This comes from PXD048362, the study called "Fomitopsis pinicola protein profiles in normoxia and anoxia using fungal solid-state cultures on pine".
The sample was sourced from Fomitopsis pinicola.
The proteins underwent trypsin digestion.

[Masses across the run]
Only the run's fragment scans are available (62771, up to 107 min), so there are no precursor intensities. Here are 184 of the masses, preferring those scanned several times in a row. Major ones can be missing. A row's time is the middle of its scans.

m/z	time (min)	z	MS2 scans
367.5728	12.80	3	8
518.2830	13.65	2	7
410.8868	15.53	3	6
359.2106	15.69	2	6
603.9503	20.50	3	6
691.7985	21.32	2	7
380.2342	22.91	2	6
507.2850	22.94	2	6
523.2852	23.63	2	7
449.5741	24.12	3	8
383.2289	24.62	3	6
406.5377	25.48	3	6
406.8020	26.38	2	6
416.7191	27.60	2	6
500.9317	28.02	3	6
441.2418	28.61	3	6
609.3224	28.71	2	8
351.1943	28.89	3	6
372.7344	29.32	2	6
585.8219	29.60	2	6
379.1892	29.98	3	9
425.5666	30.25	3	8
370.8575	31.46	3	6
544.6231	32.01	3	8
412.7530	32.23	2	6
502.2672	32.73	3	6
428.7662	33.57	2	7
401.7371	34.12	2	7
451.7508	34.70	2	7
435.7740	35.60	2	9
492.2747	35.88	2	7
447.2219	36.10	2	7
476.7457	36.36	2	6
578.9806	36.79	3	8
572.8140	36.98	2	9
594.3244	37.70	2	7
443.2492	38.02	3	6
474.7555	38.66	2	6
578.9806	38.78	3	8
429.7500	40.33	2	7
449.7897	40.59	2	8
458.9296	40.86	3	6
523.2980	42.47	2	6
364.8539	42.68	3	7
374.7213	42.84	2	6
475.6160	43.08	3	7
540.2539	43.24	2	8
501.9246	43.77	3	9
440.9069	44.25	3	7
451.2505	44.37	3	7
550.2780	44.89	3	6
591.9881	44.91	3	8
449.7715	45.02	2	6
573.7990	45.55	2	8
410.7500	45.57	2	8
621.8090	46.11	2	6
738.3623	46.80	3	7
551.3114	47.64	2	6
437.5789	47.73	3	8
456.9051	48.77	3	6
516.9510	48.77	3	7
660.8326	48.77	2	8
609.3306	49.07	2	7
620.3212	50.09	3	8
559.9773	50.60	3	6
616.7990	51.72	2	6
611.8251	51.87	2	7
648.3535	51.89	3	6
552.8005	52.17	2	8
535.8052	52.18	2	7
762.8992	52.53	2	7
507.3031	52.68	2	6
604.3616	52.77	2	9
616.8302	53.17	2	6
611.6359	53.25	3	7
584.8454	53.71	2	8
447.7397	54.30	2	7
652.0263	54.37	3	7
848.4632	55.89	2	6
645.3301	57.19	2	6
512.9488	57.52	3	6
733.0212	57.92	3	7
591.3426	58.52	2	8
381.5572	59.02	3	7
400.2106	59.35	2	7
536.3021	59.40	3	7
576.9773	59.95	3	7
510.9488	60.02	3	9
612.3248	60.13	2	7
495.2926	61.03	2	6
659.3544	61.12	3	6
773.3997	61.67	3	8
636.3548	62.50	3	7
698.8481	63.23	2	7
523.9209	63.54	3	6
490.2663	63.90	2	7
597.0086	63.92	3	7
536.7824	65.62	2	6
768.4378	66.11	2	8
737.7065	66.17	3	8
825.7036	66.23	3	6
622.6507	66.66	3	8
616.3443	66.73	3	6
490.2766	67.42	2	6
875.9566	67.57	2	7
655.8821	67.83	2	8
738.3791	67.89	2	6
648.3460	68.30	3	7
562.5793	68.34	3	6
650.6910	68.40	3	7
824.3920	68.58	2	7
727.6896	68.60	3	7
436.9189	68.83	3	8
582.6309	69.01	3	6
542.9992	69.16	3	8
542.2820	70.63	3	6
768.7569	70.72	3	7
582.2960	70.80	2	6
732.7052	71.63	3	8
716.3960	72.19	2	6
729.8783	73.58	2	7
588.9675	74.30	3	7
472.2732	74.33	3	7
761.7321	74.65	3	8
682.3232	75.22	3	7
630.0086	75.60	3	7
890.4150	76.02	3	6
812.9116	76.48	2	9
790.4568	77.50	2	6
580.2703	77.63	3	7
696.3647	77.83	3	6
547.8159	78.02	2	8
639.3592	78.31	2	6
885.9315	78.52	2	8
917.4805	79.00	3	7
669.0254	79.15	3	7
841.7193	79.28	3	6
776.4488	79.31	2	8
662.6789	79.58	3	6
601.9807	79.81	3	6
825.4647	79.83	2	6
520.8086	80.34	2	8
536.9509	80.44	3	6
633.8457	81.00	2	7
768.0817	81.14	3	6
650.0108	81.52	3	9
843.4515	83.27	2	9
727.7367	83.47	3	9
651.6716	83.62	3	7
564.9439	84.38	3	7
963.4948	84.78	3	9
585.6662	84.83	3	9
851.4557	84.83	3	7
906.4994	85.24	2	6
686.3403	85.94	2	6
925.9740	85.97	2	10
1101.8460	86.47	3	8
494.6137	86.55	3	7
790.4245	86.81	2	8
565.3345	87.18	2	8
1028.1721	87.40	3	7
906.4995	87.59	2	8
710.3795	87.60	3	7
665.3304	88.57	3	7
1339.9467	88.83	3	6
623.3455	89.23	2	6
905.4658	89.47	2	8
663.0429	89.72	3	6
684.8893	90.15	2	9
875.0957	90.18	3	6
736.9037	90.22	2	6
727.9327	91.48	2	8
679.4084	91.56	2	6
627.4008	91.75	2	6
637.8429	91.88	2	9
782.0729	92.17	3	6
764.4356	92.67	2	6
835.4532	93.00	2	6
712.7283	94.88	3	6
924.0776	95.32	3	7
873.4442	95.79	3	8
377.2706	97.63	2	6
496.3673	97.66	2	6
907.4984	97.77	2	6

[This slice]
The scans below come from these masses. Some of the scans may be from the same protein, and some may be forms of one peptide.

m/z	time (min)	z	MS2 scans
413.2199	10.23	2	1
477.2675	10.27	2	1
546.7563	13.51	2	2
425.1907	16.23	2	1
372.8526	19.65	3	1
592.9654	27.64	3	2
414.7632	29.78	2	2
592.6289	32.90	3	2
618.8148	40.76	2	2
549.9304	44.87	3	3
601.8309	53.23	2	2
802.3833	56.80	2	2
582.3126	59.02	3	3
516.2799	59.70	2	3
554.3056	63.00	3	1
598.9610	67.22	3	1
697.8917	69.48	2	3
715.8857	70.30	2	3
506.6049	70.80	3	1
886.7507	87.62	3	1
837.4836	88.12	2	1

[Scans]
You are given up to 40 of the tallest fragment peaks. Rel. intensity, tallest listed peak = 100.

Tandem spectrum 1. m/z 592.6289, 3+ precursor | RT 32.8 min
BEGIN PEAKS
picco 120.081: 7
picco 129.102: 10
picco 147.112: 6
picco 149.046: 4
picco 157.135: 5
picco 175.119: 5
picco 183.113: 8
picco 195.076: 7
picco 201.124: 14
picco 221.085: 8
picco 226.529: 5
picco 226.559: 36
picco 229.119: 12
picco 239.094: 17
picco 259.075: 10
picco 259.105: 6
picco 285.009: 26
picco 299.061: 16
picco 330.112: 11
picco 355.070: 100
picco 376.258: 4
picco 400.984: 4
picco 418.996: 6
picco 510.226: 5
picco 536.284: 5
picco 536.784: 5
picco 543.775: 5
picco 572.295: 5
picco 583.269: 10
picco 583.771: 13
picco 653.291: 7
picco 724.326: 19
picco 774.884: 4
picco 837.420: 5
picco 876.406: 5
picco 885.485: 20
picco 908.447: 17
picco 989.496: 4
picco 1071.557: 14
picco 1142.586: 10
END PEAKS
Putative peptide: LDSGNFAWGSEHVTKK
Probability: 0.90
Source protein: 40S ribosomal protein S8 (FOMPIDRAFT_1022771, S8ECE6, Fomitopsis schrenkii)
Peak labels:
147.112 y1
376.258 y3
885.485 y8
1071.557 y9
536.284 y9^2
1142.586 y10
229.119 b2
129.102 y1-18
201.124 a2
120.081 F immonium
536.784 y9^2 iso1

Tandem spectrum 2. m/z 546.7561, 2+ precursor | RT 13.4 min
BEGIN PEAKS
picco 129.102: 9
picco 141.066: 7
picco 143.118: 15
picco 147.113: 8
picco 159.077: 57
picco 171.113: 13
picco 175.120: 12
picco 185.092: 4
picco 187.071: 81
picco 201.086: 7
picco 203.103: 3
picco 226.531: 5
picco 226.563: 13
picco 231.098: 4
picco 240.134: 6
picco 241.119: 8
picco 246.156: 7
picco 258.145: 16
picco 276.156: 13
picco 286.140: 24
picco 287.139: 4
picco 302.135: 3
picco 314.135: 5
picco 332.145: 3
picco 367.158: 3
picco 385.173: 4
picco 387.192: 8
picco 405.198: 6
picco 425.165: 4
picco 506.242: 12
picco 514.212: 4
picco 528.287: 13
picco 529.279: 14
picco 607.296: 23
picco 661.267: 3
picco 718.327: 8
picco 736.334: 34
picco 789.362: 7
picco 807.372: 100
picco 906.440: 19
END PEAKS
Putative peptide: DAVAETTEEK
Probability: 0.99
Source protein: 40S ribosomal protein S8 (FOMPIDRAFT_1022771, S8ECE6, Fomitopsis schrenkii)
Peak labels:
147.113 y1
276.156 y2
405.198 y3
506.242 y4
607.296 y5
736.334 y6
807.372 y7
906.440 y8
187.071 b2
286.140 b3
129.102 y1-18
387.192 y3-18
718.327 y6-18
789.362 y7-18
159.077 a2
258.145 a3
143.118 internal AV-28
171.113 internal AV
185.092 internal TT-18
201.086 internal AE
203.103 internal TT
231.098 internal ET
302.135 internal AET
314.135 internal ETT-18
332.145 internal ETT

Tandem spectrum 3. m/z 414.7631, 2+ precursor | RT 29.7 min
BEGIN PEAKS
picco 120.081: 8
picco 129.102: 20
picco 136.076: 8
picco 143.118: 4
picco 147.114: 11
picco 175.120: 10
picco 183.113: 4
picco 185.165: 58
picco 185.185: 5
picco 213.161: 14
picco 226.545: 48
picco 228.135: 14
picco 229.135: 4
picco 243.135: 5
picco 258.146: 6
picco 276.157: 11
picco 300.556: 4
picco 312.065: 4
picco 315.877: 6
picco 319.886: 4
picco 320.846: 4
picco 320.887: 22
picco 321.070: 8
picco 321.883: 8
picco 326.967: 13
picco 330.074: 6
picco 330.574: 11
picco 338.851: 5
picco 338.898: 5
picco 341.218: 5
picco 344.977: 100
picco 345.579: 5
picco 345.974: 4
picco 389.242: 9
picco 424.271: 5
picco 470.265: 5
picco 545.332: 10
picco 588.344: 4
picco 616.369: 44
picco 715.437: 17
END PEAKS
Putative peptide: IVAGVLEK
Probability: 0.99
Source protein: aldehyde dehydrogenase (NAD(+)) (FOMPIDRAFT_1037244, S8E0X2, Fomitopsis schrenkii)
Peak labels:
147.114 y1
276.157 y2
389.242 y3
545.332 y5
616.369 y6
715.437 y7
213.161 b2
341.218 b4
129.102 y1-18
258.146 y2-18
185.165 a2
228.135 internal VAG

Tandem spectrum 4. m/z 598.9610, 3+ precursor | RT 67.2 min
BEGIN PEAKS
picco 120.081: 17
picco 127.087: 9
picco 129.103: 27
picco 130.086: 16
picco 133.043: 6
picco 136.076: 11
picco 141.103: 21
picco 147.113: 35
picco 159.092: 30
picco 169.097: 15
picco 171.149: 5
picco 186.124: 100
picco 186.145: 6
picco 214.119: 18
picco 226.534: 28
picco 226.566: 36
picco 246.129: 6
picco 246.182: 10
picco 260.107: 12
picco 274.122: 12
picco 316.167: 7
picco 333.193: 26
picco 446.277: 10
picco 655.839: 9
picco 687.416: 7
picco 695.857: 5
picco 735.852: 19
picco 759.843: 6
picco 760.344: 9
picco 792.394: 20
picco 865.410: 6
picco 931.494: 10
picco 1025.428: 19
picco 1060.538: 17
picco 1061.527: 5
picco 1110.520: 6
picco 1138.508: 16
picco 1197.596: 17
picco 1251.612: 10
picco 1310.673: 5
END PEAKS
Putative peptide: no confident match
Some peaks fit a peptide that may have been co-isolated: NVIC(cam)IHEEDAGLLWK [z=3] - y1 147.113, b2 214.119, y2 333.193, y3 446.277, y6 687.416, y8 931.494, y9 1060.538, y10 1197.596, y11 1310.673

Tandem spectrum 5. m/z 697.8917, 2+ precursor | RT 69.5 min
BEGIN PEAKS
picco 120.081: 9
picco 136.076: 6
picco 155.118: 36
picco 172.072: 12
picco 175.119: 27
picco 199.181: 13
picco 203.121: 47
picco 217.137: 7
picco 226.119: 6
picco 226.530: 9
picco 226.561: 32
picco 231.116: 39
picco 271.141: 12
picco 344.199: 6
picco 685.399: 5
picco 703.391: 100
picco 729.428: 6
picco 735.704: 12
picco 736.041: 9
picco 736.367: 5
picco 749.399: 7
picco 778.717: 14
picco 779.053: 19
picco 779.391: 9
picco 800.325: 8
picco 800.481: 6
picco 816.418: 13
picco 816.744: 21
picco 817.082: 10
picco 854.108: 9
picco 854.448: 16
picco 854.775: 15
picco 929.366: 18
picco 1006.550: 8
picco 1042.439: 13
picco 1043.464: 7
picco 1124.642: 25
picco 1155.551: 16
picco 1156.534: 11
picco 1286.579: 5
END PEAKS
Putative peptide: NGVPGAVAGLVIGDR
Probability: 0.90
Source protein: aldehyde dehydrogenase (NAD(+)) (FOMPIDRAFT_1037244, S8E0X2, Fomitopsis schrenkii)
Peak labels:
175.119 y1
729.428 y7
1124.642 y12
172.072 b2
271.141 b3

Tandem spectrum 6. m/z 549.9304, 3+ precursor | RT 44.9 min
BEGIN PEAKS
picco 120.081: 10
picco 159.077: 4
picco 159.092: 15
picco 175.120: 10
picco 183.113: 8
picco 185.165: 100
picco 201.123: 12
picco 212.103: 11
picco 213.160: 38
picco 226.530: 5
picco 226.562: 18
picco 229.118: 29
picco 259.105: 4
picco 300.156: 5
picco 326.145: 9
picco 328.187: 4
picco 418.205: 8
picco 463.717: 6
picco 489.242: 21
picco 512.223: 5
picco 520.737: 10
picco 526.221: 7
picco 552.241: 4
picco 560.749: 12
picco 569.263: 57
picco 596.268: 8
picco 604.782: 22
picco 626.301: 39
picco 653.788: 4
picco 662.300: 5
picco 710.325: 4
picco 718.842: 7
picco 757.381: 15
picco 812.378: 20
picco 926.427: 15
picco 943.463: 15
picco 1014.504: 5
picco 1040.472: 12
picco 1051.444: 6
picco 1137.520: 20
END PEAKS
Relative to scan 1, this peptide measures about 128.10 Da lighter. The peaks in common include scan 1's b2. Shifted by that mass: that scan's y8 to 757.381 (y7 here), y9 to 943.463 (y8 here), y10 to 1014.504 (y9 here).
Putative peptide: LDSGNFAWGSEHVTK
Probability: 0.90
Source protein: 40S ribosomal protein S8 (FOMPIDRAFT_1022771, S8ECE6, Fomitopsis schrenkii)
Peak labels:
757.381 y7
943.463 y8
1014.504 y9
710.325 y13^2
229.118 b2
926.427 y8-17
463.717 y8-17^2
201.123 a2
259.105 internal SGN
120.081 F immonium
159.092 W immonium

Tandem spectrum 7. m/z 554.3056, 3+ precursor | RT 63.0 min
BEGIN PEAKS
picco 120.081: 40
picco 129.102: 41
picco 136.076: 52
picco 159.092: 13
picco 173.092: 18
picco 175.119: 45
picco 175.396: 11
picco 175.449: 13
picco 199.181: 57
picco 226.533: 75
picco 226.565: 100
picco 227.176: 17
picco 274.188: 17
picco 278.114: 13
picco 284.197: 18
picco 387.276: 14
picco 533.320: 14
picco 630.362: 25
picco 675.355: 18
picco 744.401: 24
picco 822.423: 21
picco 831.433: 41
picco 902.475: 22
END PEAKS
Putative peptide: LIGVVYNASNNELVR
Probability: 0.99
Source protein: 40S ribosomal protein S8 (FOMPIDRAFT_1022771, S8ECE6, Fomitopsis schrenkii)
Peak labels:
175.119 y1
274.188 y2
387.276 y3
630.362 y5
744.401 y6
831.433 y7
902.475 y8
227.176 b2
284.197 b3
199.181 a2
278.114 internal YN
136.076 Y immonium

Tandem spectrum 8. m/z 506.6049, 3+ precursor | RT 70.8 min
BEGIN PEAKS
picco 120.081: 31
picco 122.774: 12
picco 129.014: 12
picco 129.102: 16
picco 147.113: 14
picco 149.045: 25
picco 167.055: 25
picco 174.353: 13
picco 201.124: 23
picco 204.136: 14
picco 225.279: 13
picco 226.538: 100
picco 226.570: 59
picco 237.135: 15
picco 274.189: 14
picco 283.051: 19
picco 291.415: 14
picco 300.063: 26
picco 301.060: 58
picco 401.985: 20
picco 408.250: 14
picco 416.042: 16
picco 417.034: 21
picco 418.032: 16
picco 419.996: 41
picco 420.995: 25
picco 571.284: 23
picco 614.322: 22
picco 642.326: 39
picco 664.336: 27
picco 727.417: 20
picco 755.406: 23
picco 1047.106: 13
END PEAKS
Putative peptide: RDELGALVSLEMGK
Probability: 0.90
Source protein: aldehyde dehydrogenase (NAD(+)) (FOMPIDRAFT_1037244, S8E0X2, Fomitopsis schrenkii)
Peak labels:
147.113 y1
204.136 y2
664.336 y6
571.284 b5
642.326 b6
755.406 b7
129.102 y1-18

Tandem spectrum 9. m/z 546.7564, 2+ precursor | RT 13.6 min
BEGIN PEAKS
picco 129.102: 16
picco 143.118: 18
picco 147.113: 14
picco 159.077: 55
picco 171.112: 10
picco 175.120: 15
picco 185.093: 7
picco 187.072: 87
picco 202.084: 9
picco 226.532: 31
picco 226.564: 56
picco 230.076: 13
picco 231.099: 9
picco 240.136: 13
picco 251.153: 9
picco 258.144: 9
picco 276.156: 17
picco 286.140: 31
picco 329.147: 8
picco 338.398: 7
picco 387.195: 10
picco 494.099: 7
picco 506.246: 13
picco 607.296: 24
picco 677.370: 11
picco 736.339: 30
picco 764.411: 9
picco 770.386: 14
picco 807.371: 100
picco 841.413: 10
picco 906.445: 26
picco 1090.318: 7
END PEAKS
The same precursor as scan 2 and at about the same time. Recurring here: that scan's b3, y1, y2, y4, y5, y6, y7 and y8.
Putative peptide: DAVAETTEEK
Probability: 0.99
Source protein: 40S ribosomal protein S8 (FOMPIDRAFT_1022771, S8ECE6, Fomitopsis schrenkii)
Peak labels:
147.113 y1
276.156 y2
506.246 y4
607.296 y5
736.339 y6
807.371 y7
906.445 y8
187.072 b2
286.140 b3
129.102 y1-18
159.077 a2
258.144 a3
143.118 internal AV-28
171.112 internal AV
231.099 internal ET

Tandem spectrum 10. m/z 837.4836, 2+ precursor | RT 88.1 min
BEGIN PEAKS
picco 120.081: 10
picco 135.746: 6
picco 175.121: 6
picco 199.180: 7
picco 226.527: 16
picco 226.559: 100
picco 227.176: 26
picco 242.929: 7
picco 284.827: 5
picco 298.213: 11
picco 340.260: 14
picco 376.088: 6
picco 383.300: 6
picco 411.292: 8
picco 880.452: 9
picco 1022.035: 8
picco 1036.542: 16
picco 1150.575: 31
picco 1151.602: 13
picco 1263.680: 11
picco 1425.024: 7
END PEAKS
Putative peptide: ILLAINGVVYDVTAGR
Probability: 0.90
Source protein: Cytochrome b5 heme-binding domain-containing protein (FOMPIDRAFT_1022902, S8FLK8, Fomitopsis schrenkii)
Peak labels:
175.121 y1
880.452 y8
1036.542 y10
1150.575 y11
1263.680 y12
227.176 b2
340.260 b3
411.292 b4
199.180 a2
383.300 a4
298.213 internal LLA

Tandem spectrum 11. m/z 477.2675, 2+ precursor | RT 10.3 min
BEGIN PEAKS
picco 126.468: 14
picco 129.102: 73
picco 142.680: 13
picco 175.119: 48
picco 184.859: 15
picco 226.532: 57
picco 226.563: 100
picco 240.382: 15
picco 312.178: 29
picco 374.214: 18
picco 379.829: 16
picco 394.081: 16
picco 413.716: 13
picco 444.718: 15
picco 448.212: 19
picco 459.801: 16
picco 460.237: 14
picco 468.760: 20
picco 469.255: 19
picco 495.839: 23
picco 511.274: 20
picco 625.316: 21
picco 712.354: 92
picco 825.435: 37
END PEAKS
Putative peptide: KLSNHAQR
Probability: 0.99
Source protein: 40S ribosomal protein S8 (FOMPIDRAFT_1022771, S8ECE6, Fomitopsis schrenkii)
Peak labels:
175.119 y1
374.214 y3
511.274 y4
625.316 y5
712.354 y6
825.435 y7
468.760 prec-17^2

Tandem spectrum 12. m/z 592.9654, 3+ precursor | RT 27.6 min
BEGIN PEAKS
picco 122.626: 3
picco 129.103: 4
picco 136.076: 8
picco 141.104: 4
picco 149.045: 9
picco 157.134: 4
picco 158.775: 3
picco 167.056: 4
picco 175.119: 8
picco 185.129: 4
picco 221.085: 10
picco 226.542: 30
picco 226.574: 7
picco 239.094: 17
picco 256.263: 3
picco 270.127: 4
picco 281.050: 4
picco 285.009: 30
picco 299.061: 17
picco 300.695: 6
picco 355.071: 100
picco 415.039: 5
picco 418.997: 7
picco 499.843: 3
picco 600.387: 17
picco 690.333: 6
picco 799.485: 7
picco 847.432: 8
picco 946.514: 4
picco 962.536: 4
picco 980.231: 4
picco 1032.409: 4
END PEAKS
Putative peptide: QWYEAHYAQPVTKR
Probability: 0.90
Source protein: 40S ribosomal protein S8 (FOMPIDRAFT_1022771, S8ECE6, Fomitopsis schrenkii)
Peak labels:
175.119 y1
600.387 y5
300.695 y5^2
799.485 y7
962.536 y8
1032.409 b8-17
136.076 Y immonium

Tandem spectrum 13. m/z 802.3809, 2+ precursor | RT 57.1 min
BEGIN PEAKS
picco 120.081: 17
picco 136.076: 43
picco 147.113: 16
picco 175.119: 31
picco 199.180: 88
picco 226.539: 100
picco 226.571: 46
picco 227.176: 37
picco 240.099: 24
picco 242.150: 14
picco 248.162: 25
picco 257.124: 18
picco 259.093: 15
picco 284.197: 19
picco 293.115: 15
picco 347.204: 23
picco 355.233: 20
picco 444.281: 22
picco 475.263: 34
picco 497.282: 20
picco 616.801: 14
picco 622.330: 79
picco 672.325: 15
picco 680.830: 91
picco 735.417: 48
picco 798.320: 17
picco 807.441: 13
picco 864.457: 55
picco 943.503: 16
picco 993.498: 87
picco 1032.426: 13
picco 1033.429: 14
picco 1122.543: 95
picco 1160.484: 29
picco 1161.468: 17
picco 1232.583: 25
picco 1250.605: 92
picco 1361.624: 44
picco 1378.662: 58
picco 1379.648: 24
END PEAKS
Putative peptide: (pyro)-QWYEAHYAQPVTK
Probability: 0.90
Source protein: 40S ribosomal protein S8 (FOMPIDRAFT_1022771, S8ECE6, Fomitopsis schrenkii)
Peak labels:
147.113 y1
248.162 y2
444.281 y4
943.503 y8
798.320 b6
1032.426 b8
1160.484 b9
136.076 Y immonium
1033.429 b8 iso1
Probable co-eluting peptide: IIQQEEEIFQTAR [z=2] - y1 175.119, b2 227.176, y3 347.204, b3 355.233, y4 475.263, y5 622.330, y6 735.417, y7 864.457, y8 993.498, y9 1122.543, y10 1250.605, y11 1378.662

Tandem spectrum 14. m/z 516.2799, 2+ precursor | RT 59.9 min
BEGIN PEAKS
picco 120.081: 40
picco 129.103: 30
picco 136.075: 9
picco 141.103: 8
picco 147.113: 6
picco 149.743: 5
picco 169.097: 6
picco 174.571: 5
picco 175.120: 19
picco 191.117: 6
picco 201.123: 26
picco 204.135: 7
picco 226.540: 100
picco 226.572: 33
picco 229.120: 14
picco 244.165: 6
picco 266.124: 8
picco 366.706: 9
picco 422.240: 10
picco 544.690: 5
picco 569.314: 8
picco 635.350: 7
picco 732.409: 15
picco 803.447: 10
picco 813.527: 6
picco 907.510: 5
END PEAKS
Putative peptide: DIAPAFIER
Probability: 0.99
Source protein: aldehyde dehydrogenase (NAD(+)) (FOMPIDRAFT_1037244, S8E0X2, Fomitopsis schrenkii)
Peak labels:
175.120 y1
635.350 y5
732.409 y6
366.706 y6^2
803.447 y7
229.120 b2
201.123 a2
120.081 F immonium

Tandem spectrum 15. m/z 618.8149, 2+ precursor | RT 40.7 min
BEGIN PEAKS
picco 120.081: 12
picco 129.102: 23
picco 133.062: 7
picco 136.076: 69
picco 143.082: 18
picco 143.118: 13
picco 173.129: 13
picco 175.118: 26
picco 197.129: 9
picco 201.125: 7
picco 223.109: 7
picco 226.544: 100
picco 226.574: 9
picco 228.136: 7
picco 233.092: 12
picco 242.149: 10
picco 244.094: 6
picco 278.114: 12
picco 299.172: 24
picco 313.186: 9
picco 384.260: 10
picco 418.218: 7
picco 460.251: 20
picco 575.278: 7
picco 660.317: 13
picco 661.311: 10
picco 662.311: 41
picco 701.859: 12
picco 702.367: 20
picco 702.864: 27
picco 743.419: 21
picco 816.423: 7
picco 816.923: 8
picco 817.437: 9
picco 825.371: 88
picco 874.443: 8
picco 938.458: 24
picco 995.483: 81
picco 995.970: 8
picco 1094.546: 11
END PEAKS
Putative peptide: AAVGIYSDAVDR
Probability: 0.99
Source protein: aldehyde dehydrogenase (NAD(+)) (FOMPIDRAFT_1037244, S8E0X2, Fomitopsis schrenkii)
Peak labels:
175.118 y1
460.251 y4
575.278 y5
662.311 y6
825.371 y7
938.458 y8
995.483 y9
1094.546 y10
143.082 b2
242.149 b3
299.172 b4
228.136 internal AVG
136.076 Y immonium

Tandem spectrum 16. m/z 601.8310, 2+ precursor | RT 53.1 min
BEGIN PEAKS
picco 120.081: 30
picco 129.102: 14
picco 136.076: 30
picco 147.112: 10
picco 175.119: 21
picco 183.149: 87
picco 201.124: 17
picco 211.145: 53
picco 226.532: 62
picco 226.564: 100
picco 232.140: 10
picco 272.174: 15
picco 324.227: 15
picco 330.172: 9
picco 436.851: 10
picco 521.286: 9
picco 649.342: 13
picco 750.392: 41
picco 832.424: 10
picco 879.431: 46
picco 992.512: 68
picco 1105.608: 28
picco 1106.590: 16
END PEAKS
Putative peptide: PLLETQFAAGR
Probability: 0.99
Source protein: 40S ribosomal protein S8 (FOMPIDRAFT_1022771, S8ECE6, Fomitopsis schrenkii)
Peak labels:
175.119 y1
232.140 y2
521.286 y5
649.342 y6
750.392 y7
879.431 y8
992.512 y9
1105.608 y10
211.145 b2
324.227 b3
183.149 a2
120.081 F immonium

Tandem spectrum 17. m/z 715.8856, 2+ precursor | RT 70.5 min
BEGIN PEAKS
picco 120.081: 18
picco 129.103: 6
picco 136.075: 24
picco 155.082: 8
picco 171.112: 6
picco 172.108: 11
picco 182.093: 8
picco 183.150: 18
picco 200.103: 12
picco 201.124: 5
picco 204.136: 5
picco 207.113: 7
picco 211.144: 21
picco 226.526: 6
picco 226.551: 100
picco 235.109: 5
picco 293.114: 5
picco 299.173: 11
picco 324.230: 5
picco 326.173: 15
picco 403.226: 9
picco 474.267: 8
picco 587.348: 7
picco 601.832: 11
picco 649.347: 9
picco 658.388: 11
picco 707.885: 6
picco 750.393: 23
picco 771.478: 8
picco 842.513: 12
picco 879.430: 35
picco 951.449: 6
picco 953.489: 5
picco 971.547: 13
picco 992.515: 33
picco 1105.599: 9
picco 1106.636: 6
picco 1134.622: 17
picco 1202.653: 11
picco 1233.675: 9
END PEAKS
Relative to scan 16, this peptide measures about 228.11 Da heavier. Shared peaks include scan 16's y6, y7, y8, y9 and y10.
Putative peptide: IDPLLETQFAAGR
Probability: 0.99
Source protein: 40S ribosomal protein S8 (FOMPIDRAFT_1022771, S8ECE6, Fomitopsis schrenkii)
Peak labels:
649.347 y6
750.393 y7
879.430 y8
992.515 y9
1105.599 y10
1202.653 y11
601.832 y11^2
326.173 b3
201.124 a2
200.103 internal AAG
324.230 internal PLL
120.081 F immonium

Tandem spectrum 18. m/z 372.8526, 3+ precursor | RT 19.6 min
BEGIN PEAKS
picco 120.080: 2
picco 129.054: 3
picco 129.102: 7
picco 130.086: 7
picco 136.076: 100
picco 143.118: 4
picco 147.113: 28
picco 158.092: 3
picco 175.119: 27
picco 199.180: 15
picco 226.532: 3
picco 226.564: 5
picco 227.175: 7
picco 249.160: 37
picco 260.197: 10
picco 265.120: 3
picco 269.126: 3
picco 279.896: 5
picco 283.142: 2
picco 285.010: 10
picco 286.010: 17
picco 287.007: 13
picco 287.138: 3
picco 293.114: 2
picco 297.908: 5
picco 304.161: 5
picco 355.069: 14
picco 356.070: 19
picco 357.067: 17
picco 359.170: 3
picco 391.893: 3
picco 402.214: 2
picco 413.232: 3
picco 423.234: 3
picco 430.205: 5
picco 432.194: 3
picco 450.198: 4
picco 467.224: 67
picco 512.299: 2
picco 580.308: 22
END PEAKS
Putative peptide: SRDAYTTFR
Probability: 0.45
Other candidates: something unlisted [0.55]
Source protein: aldehyde dehydrogenase (NAD(+)) (FOMPIDRAFT_1037244, S8E0X2, Fomitopsis schrenkii), if the peptide is right
Peak labels:
175.119 y1
423.234 y3
359.170 b3
430.205 b4
158.092 y1-17
120.080 F immonium
136.076 Y immonium

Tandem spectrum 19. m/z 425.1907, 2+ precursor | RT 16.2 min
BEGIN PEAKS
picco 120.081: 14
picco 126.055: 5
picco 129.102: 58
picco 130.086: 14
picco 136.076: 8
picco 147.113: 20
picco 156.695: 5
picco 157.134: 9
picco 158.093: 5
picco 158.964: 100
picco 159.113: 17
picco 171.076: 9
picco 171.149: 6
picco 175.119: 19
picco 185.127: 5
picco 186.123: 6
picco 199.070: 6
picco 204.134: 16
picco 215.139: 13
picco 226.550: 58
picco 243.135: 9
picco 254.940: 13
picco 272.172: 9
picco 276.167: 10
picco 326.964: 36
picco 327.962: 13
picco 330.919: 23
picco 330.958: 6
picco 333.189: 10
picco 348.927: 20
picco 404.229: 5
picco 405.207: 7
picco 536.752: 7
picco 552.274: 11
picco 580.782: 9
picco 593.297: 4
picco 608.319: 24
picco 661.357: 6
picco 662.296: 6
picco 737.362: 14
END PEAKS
Putative peptide: ESGGDAWK
Probability: 0.50
Other candidates: something unlisted [0.50]
Source protein: aldehyde dehydrogenase (NAD(+)) (FOMPIDRAFT_1037244, S8E0X2, Fomitopsis schrenkii), if the peptide is right
Peak labels:
147.113 y1
333.189 y2
404.229 y3
129.102 y1-18
130.086 y1-17
199.070 b2-18

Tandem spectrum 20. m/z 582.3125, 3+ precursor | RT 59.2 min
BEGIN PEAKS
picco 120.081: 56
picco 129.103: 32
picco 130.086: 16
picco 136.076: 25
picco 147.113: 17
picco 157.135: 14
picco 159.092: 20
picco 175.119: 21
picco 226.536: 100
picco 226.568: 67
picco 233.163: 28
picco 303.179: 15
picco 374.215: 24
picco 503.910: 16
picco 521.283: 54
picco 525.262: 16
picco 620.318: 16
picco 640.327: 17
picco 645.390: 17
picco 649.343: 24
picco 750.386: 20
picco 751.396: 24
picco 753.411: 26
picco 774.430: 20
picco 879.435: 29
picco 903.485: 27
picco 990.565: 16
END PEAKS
Compared with scan 17, this peptide measures about 314.16 Da heavier. The peaks in common include that scan's y6, y7 and y8. Shifted by that mass: that scan's b3 to 640.327 (b6 here).
Putative peptide: EGKIDPLLETQFAAGR
Probability: 0.99
Source protein: 40S ribosomal protein S8 (FOMPIDRAFT_1022771, S8ECE6, Fomitopsis schrenkii)
Peak labels:
175.119 y1
303.179 y3
374.215 y4
521.283 y5
649.343 y6
750.386 y7
879.435 y8
640.327 b6
753.411 b7
525.262 b5-18
120.081 F immonium

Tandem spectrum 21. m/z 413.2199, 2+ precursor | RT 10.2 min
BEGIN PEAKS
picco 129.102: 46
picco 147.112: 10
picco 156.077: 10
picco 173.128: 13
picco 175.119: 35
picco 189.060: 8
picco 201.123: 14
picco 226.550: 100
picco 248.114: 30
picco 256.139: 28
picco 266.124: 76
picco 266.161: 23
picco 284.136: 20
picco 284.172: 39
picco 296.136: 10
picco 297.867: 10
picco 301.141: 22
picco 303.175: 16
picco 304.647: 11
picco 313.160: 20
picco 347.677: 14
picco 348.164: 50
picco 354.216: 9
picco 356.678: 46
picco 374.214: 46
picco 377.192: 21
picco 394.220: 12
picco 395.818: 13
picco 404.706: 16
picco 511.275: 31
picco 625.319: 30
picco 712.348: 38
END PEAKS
Compared with scan 11, the neutral mass is about 128.10 Da lighter. Recurring here: scan 11's y1, y3, y4, y5 and y6.
Putative peptide: LSNHAQR
Probability: 0.99
Source protein: 40S ribosomal protein S8 (FOMPIDRAFT_1022771, S8ECE6, Fomitopsis schrenkii)
Peak labels:
175.119 y1
303.175 y2
374.214 y3
511.275 y4
256.139 y4^2
625.319 y5
313.160 y5^2
712.348 y6
356.678 y6^2
201.123 b2
304.647 y5-17^2
347.677 y6-18^2
348.164 y6-17^2
173.128 a2
404.706 prec-17^2

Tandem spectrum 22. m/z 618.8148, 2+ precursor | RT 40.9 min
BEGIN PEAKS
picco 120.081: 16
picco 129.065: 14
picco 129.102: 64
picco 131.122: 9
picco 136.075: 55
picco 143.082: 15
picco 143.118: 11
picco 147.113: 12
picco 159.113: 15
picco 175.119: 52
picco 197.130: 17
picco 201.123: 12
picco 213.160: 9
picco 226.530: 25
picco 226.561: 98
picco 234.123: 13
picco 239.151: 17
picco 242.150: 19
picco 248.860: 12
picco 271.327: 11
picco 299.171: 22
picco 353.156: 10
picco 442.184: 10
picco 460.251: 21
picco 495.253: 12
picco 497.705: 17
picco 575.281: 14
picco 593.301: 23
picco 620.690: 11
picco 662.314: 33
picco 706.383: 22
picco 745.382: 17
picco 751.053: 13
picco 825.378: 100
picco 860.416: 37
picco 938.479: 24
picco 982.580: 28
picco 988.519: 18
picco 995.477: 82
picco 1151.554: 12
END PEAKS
The same precursor as scan 15 and at about the same time. Recurring here: that scan's b3, b4, y1, y4, y5, y6, y7 and y9.
Putative peptide: AAVGIYSDAVDR
Probability: 0.99
Source protein: aldehyde dehydrogenase (NAD(+)) (FOMPIDRAFT_1037244, S8E0X2, Fomitopsis schrenkii)
Peak labels:
175.119 y1
460.251 y4
575.281 y5
662.314 y6
825.378 y7
995.477 y9
143.082 b2
242.150 b3
299.171 b4
136.075 Y immonium

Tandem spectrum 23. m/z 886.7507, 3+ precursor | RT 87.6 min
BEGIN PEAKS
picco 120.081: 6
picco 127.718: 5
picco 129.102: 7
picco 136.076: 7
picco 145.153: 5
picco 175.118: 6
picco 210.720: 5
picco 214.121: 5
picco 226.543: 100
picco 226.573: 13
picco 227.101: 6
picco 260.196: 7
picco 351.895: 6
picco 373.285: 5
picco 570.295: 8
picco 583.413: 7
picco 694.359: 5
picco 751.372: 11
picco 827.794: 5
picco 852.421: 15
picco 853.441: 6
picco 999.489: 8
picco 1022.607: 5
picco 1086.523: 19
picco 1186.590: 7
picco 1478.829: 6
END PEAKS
Putative peptide: NVGEAVVESQDVDMVSFTGSEFVGR
Probability: 0.90
Source protein: aldehyde dehydrogenase (NAD(+)) (FOMPIDRAFT_1037244, S8E0X2, Fomitopsis schrenkii)
Peak labels:
175.118 y1
694.359 y6
751.372 y7
852.421 y8
999.489 y9
1086.523 y10
214.121 b2
570.295 b6
120.081 F immonium

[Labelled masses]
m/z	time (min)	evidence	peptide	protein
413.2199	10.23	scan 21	LSNHAQR	40S ribosomal protein S8 (S8ECE6)
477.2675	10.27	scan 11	KLSNHAQR	40S ribosomal protein S8 (S8ECE6)
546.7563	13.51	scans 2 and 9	DAVAETTEEK	40S ribosomal protein S8 (S8ECE6)
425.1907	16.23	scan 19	ESGGDAWK (uncertain)	aldehyde dehydrogenase (NAD(+)) (S8E0X2), if the peptide is right
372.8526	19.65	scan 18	SRDAYTTFR (only a guess)	aldehyde dehydrogenase (NAD(+)) (S8E0X2), if the peptide is right
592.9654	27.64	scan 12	QWYEAHYAQPVTKR	40S ribosomal protein S8 (S8ECE6)
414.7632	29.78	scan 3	IVAGVLEK	aldehyde dehydrogenase (NAD(+)) (S8E0X2)
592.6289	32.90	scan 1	LDSGNFAWGSEHVTKK	40S ribosomal protein S8 (S8ECE6)
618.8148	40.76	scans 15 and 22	AAVGIYSDAVDR	aldehyde dehydrogenase (NAD(+)) (S8E0X2)
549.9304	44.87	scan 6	LDSGNFAWGSEHVTK	40S ribosomal protein S8 (S8ECE6)
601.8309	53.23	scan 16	PLLETQFAAGR	40S ribosomal protein S8 (S8ECE6)
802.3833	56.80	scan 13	(pyro)-QWYEAHYAQPVTK	40S ribosomal protein S8 (S8ECE6)
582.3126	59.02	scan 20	EGKIDPLLETQFAAGR	40S ribosomal protein S8 (S8ECE6)
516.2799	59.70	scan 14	DIAPAFIER	aldehyde dehydrogenase (NAD(+)) (S8E0X2)
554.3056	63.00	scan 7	LIGVVYNASNNELVR	40S ribosomal protein S8 (S8ECE6)
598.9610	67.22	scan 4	unknown	-
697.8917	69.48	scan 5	NGVPGAVAGLVIGDR	aldehyde dehydrogenase (NAD(+)) (S8E0X2)
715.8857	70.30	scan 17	IDPLLETQFAAGR	40S ribosomal protein S8 (S8ECE6)
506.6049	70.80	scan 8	RDELGALVSLEMGK	aldehyde dehydrogenase (NAD(+)) (S8E0X2)
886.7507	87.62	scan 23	NVGEAVVESQDVDMVSFTGSEFVGR	aldehyde dehydrogenase (NAD(+)) (S8E0X2)
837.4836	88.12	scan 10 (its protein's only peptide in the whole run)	ILLAINGVVYDVTAGR	Cytochrome b5 heme-binding domain-containing protein (S8FLK8) (rests on one peptide)

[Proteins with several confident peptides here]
- Scans 1, 2, 6, 7, 9, 11, 12, 13, 16, 17, 20 and 21: 11 peptides of 40S ribosomal protein S8 (FOMPIDRAFT_1022771, S8ECE6, Fomitopsis schrenkii). These scans cover residues 60-75, 78-92, 111-124, 129-146 and 154-169 of its 212 residues.
- Scans 3, 5, 8, 14, 15, 22 and 23: 6 peptides of aldehyde dehydrogenase (NAD(+)) (FOMPIDRAFT_1037244, S8E0X2, Fomitopsis schrenkii). These scans cover residues 114-127, 222-269, 330-338 and 365-376 of its 538 residues. Scans 18 and 19 may belong here too.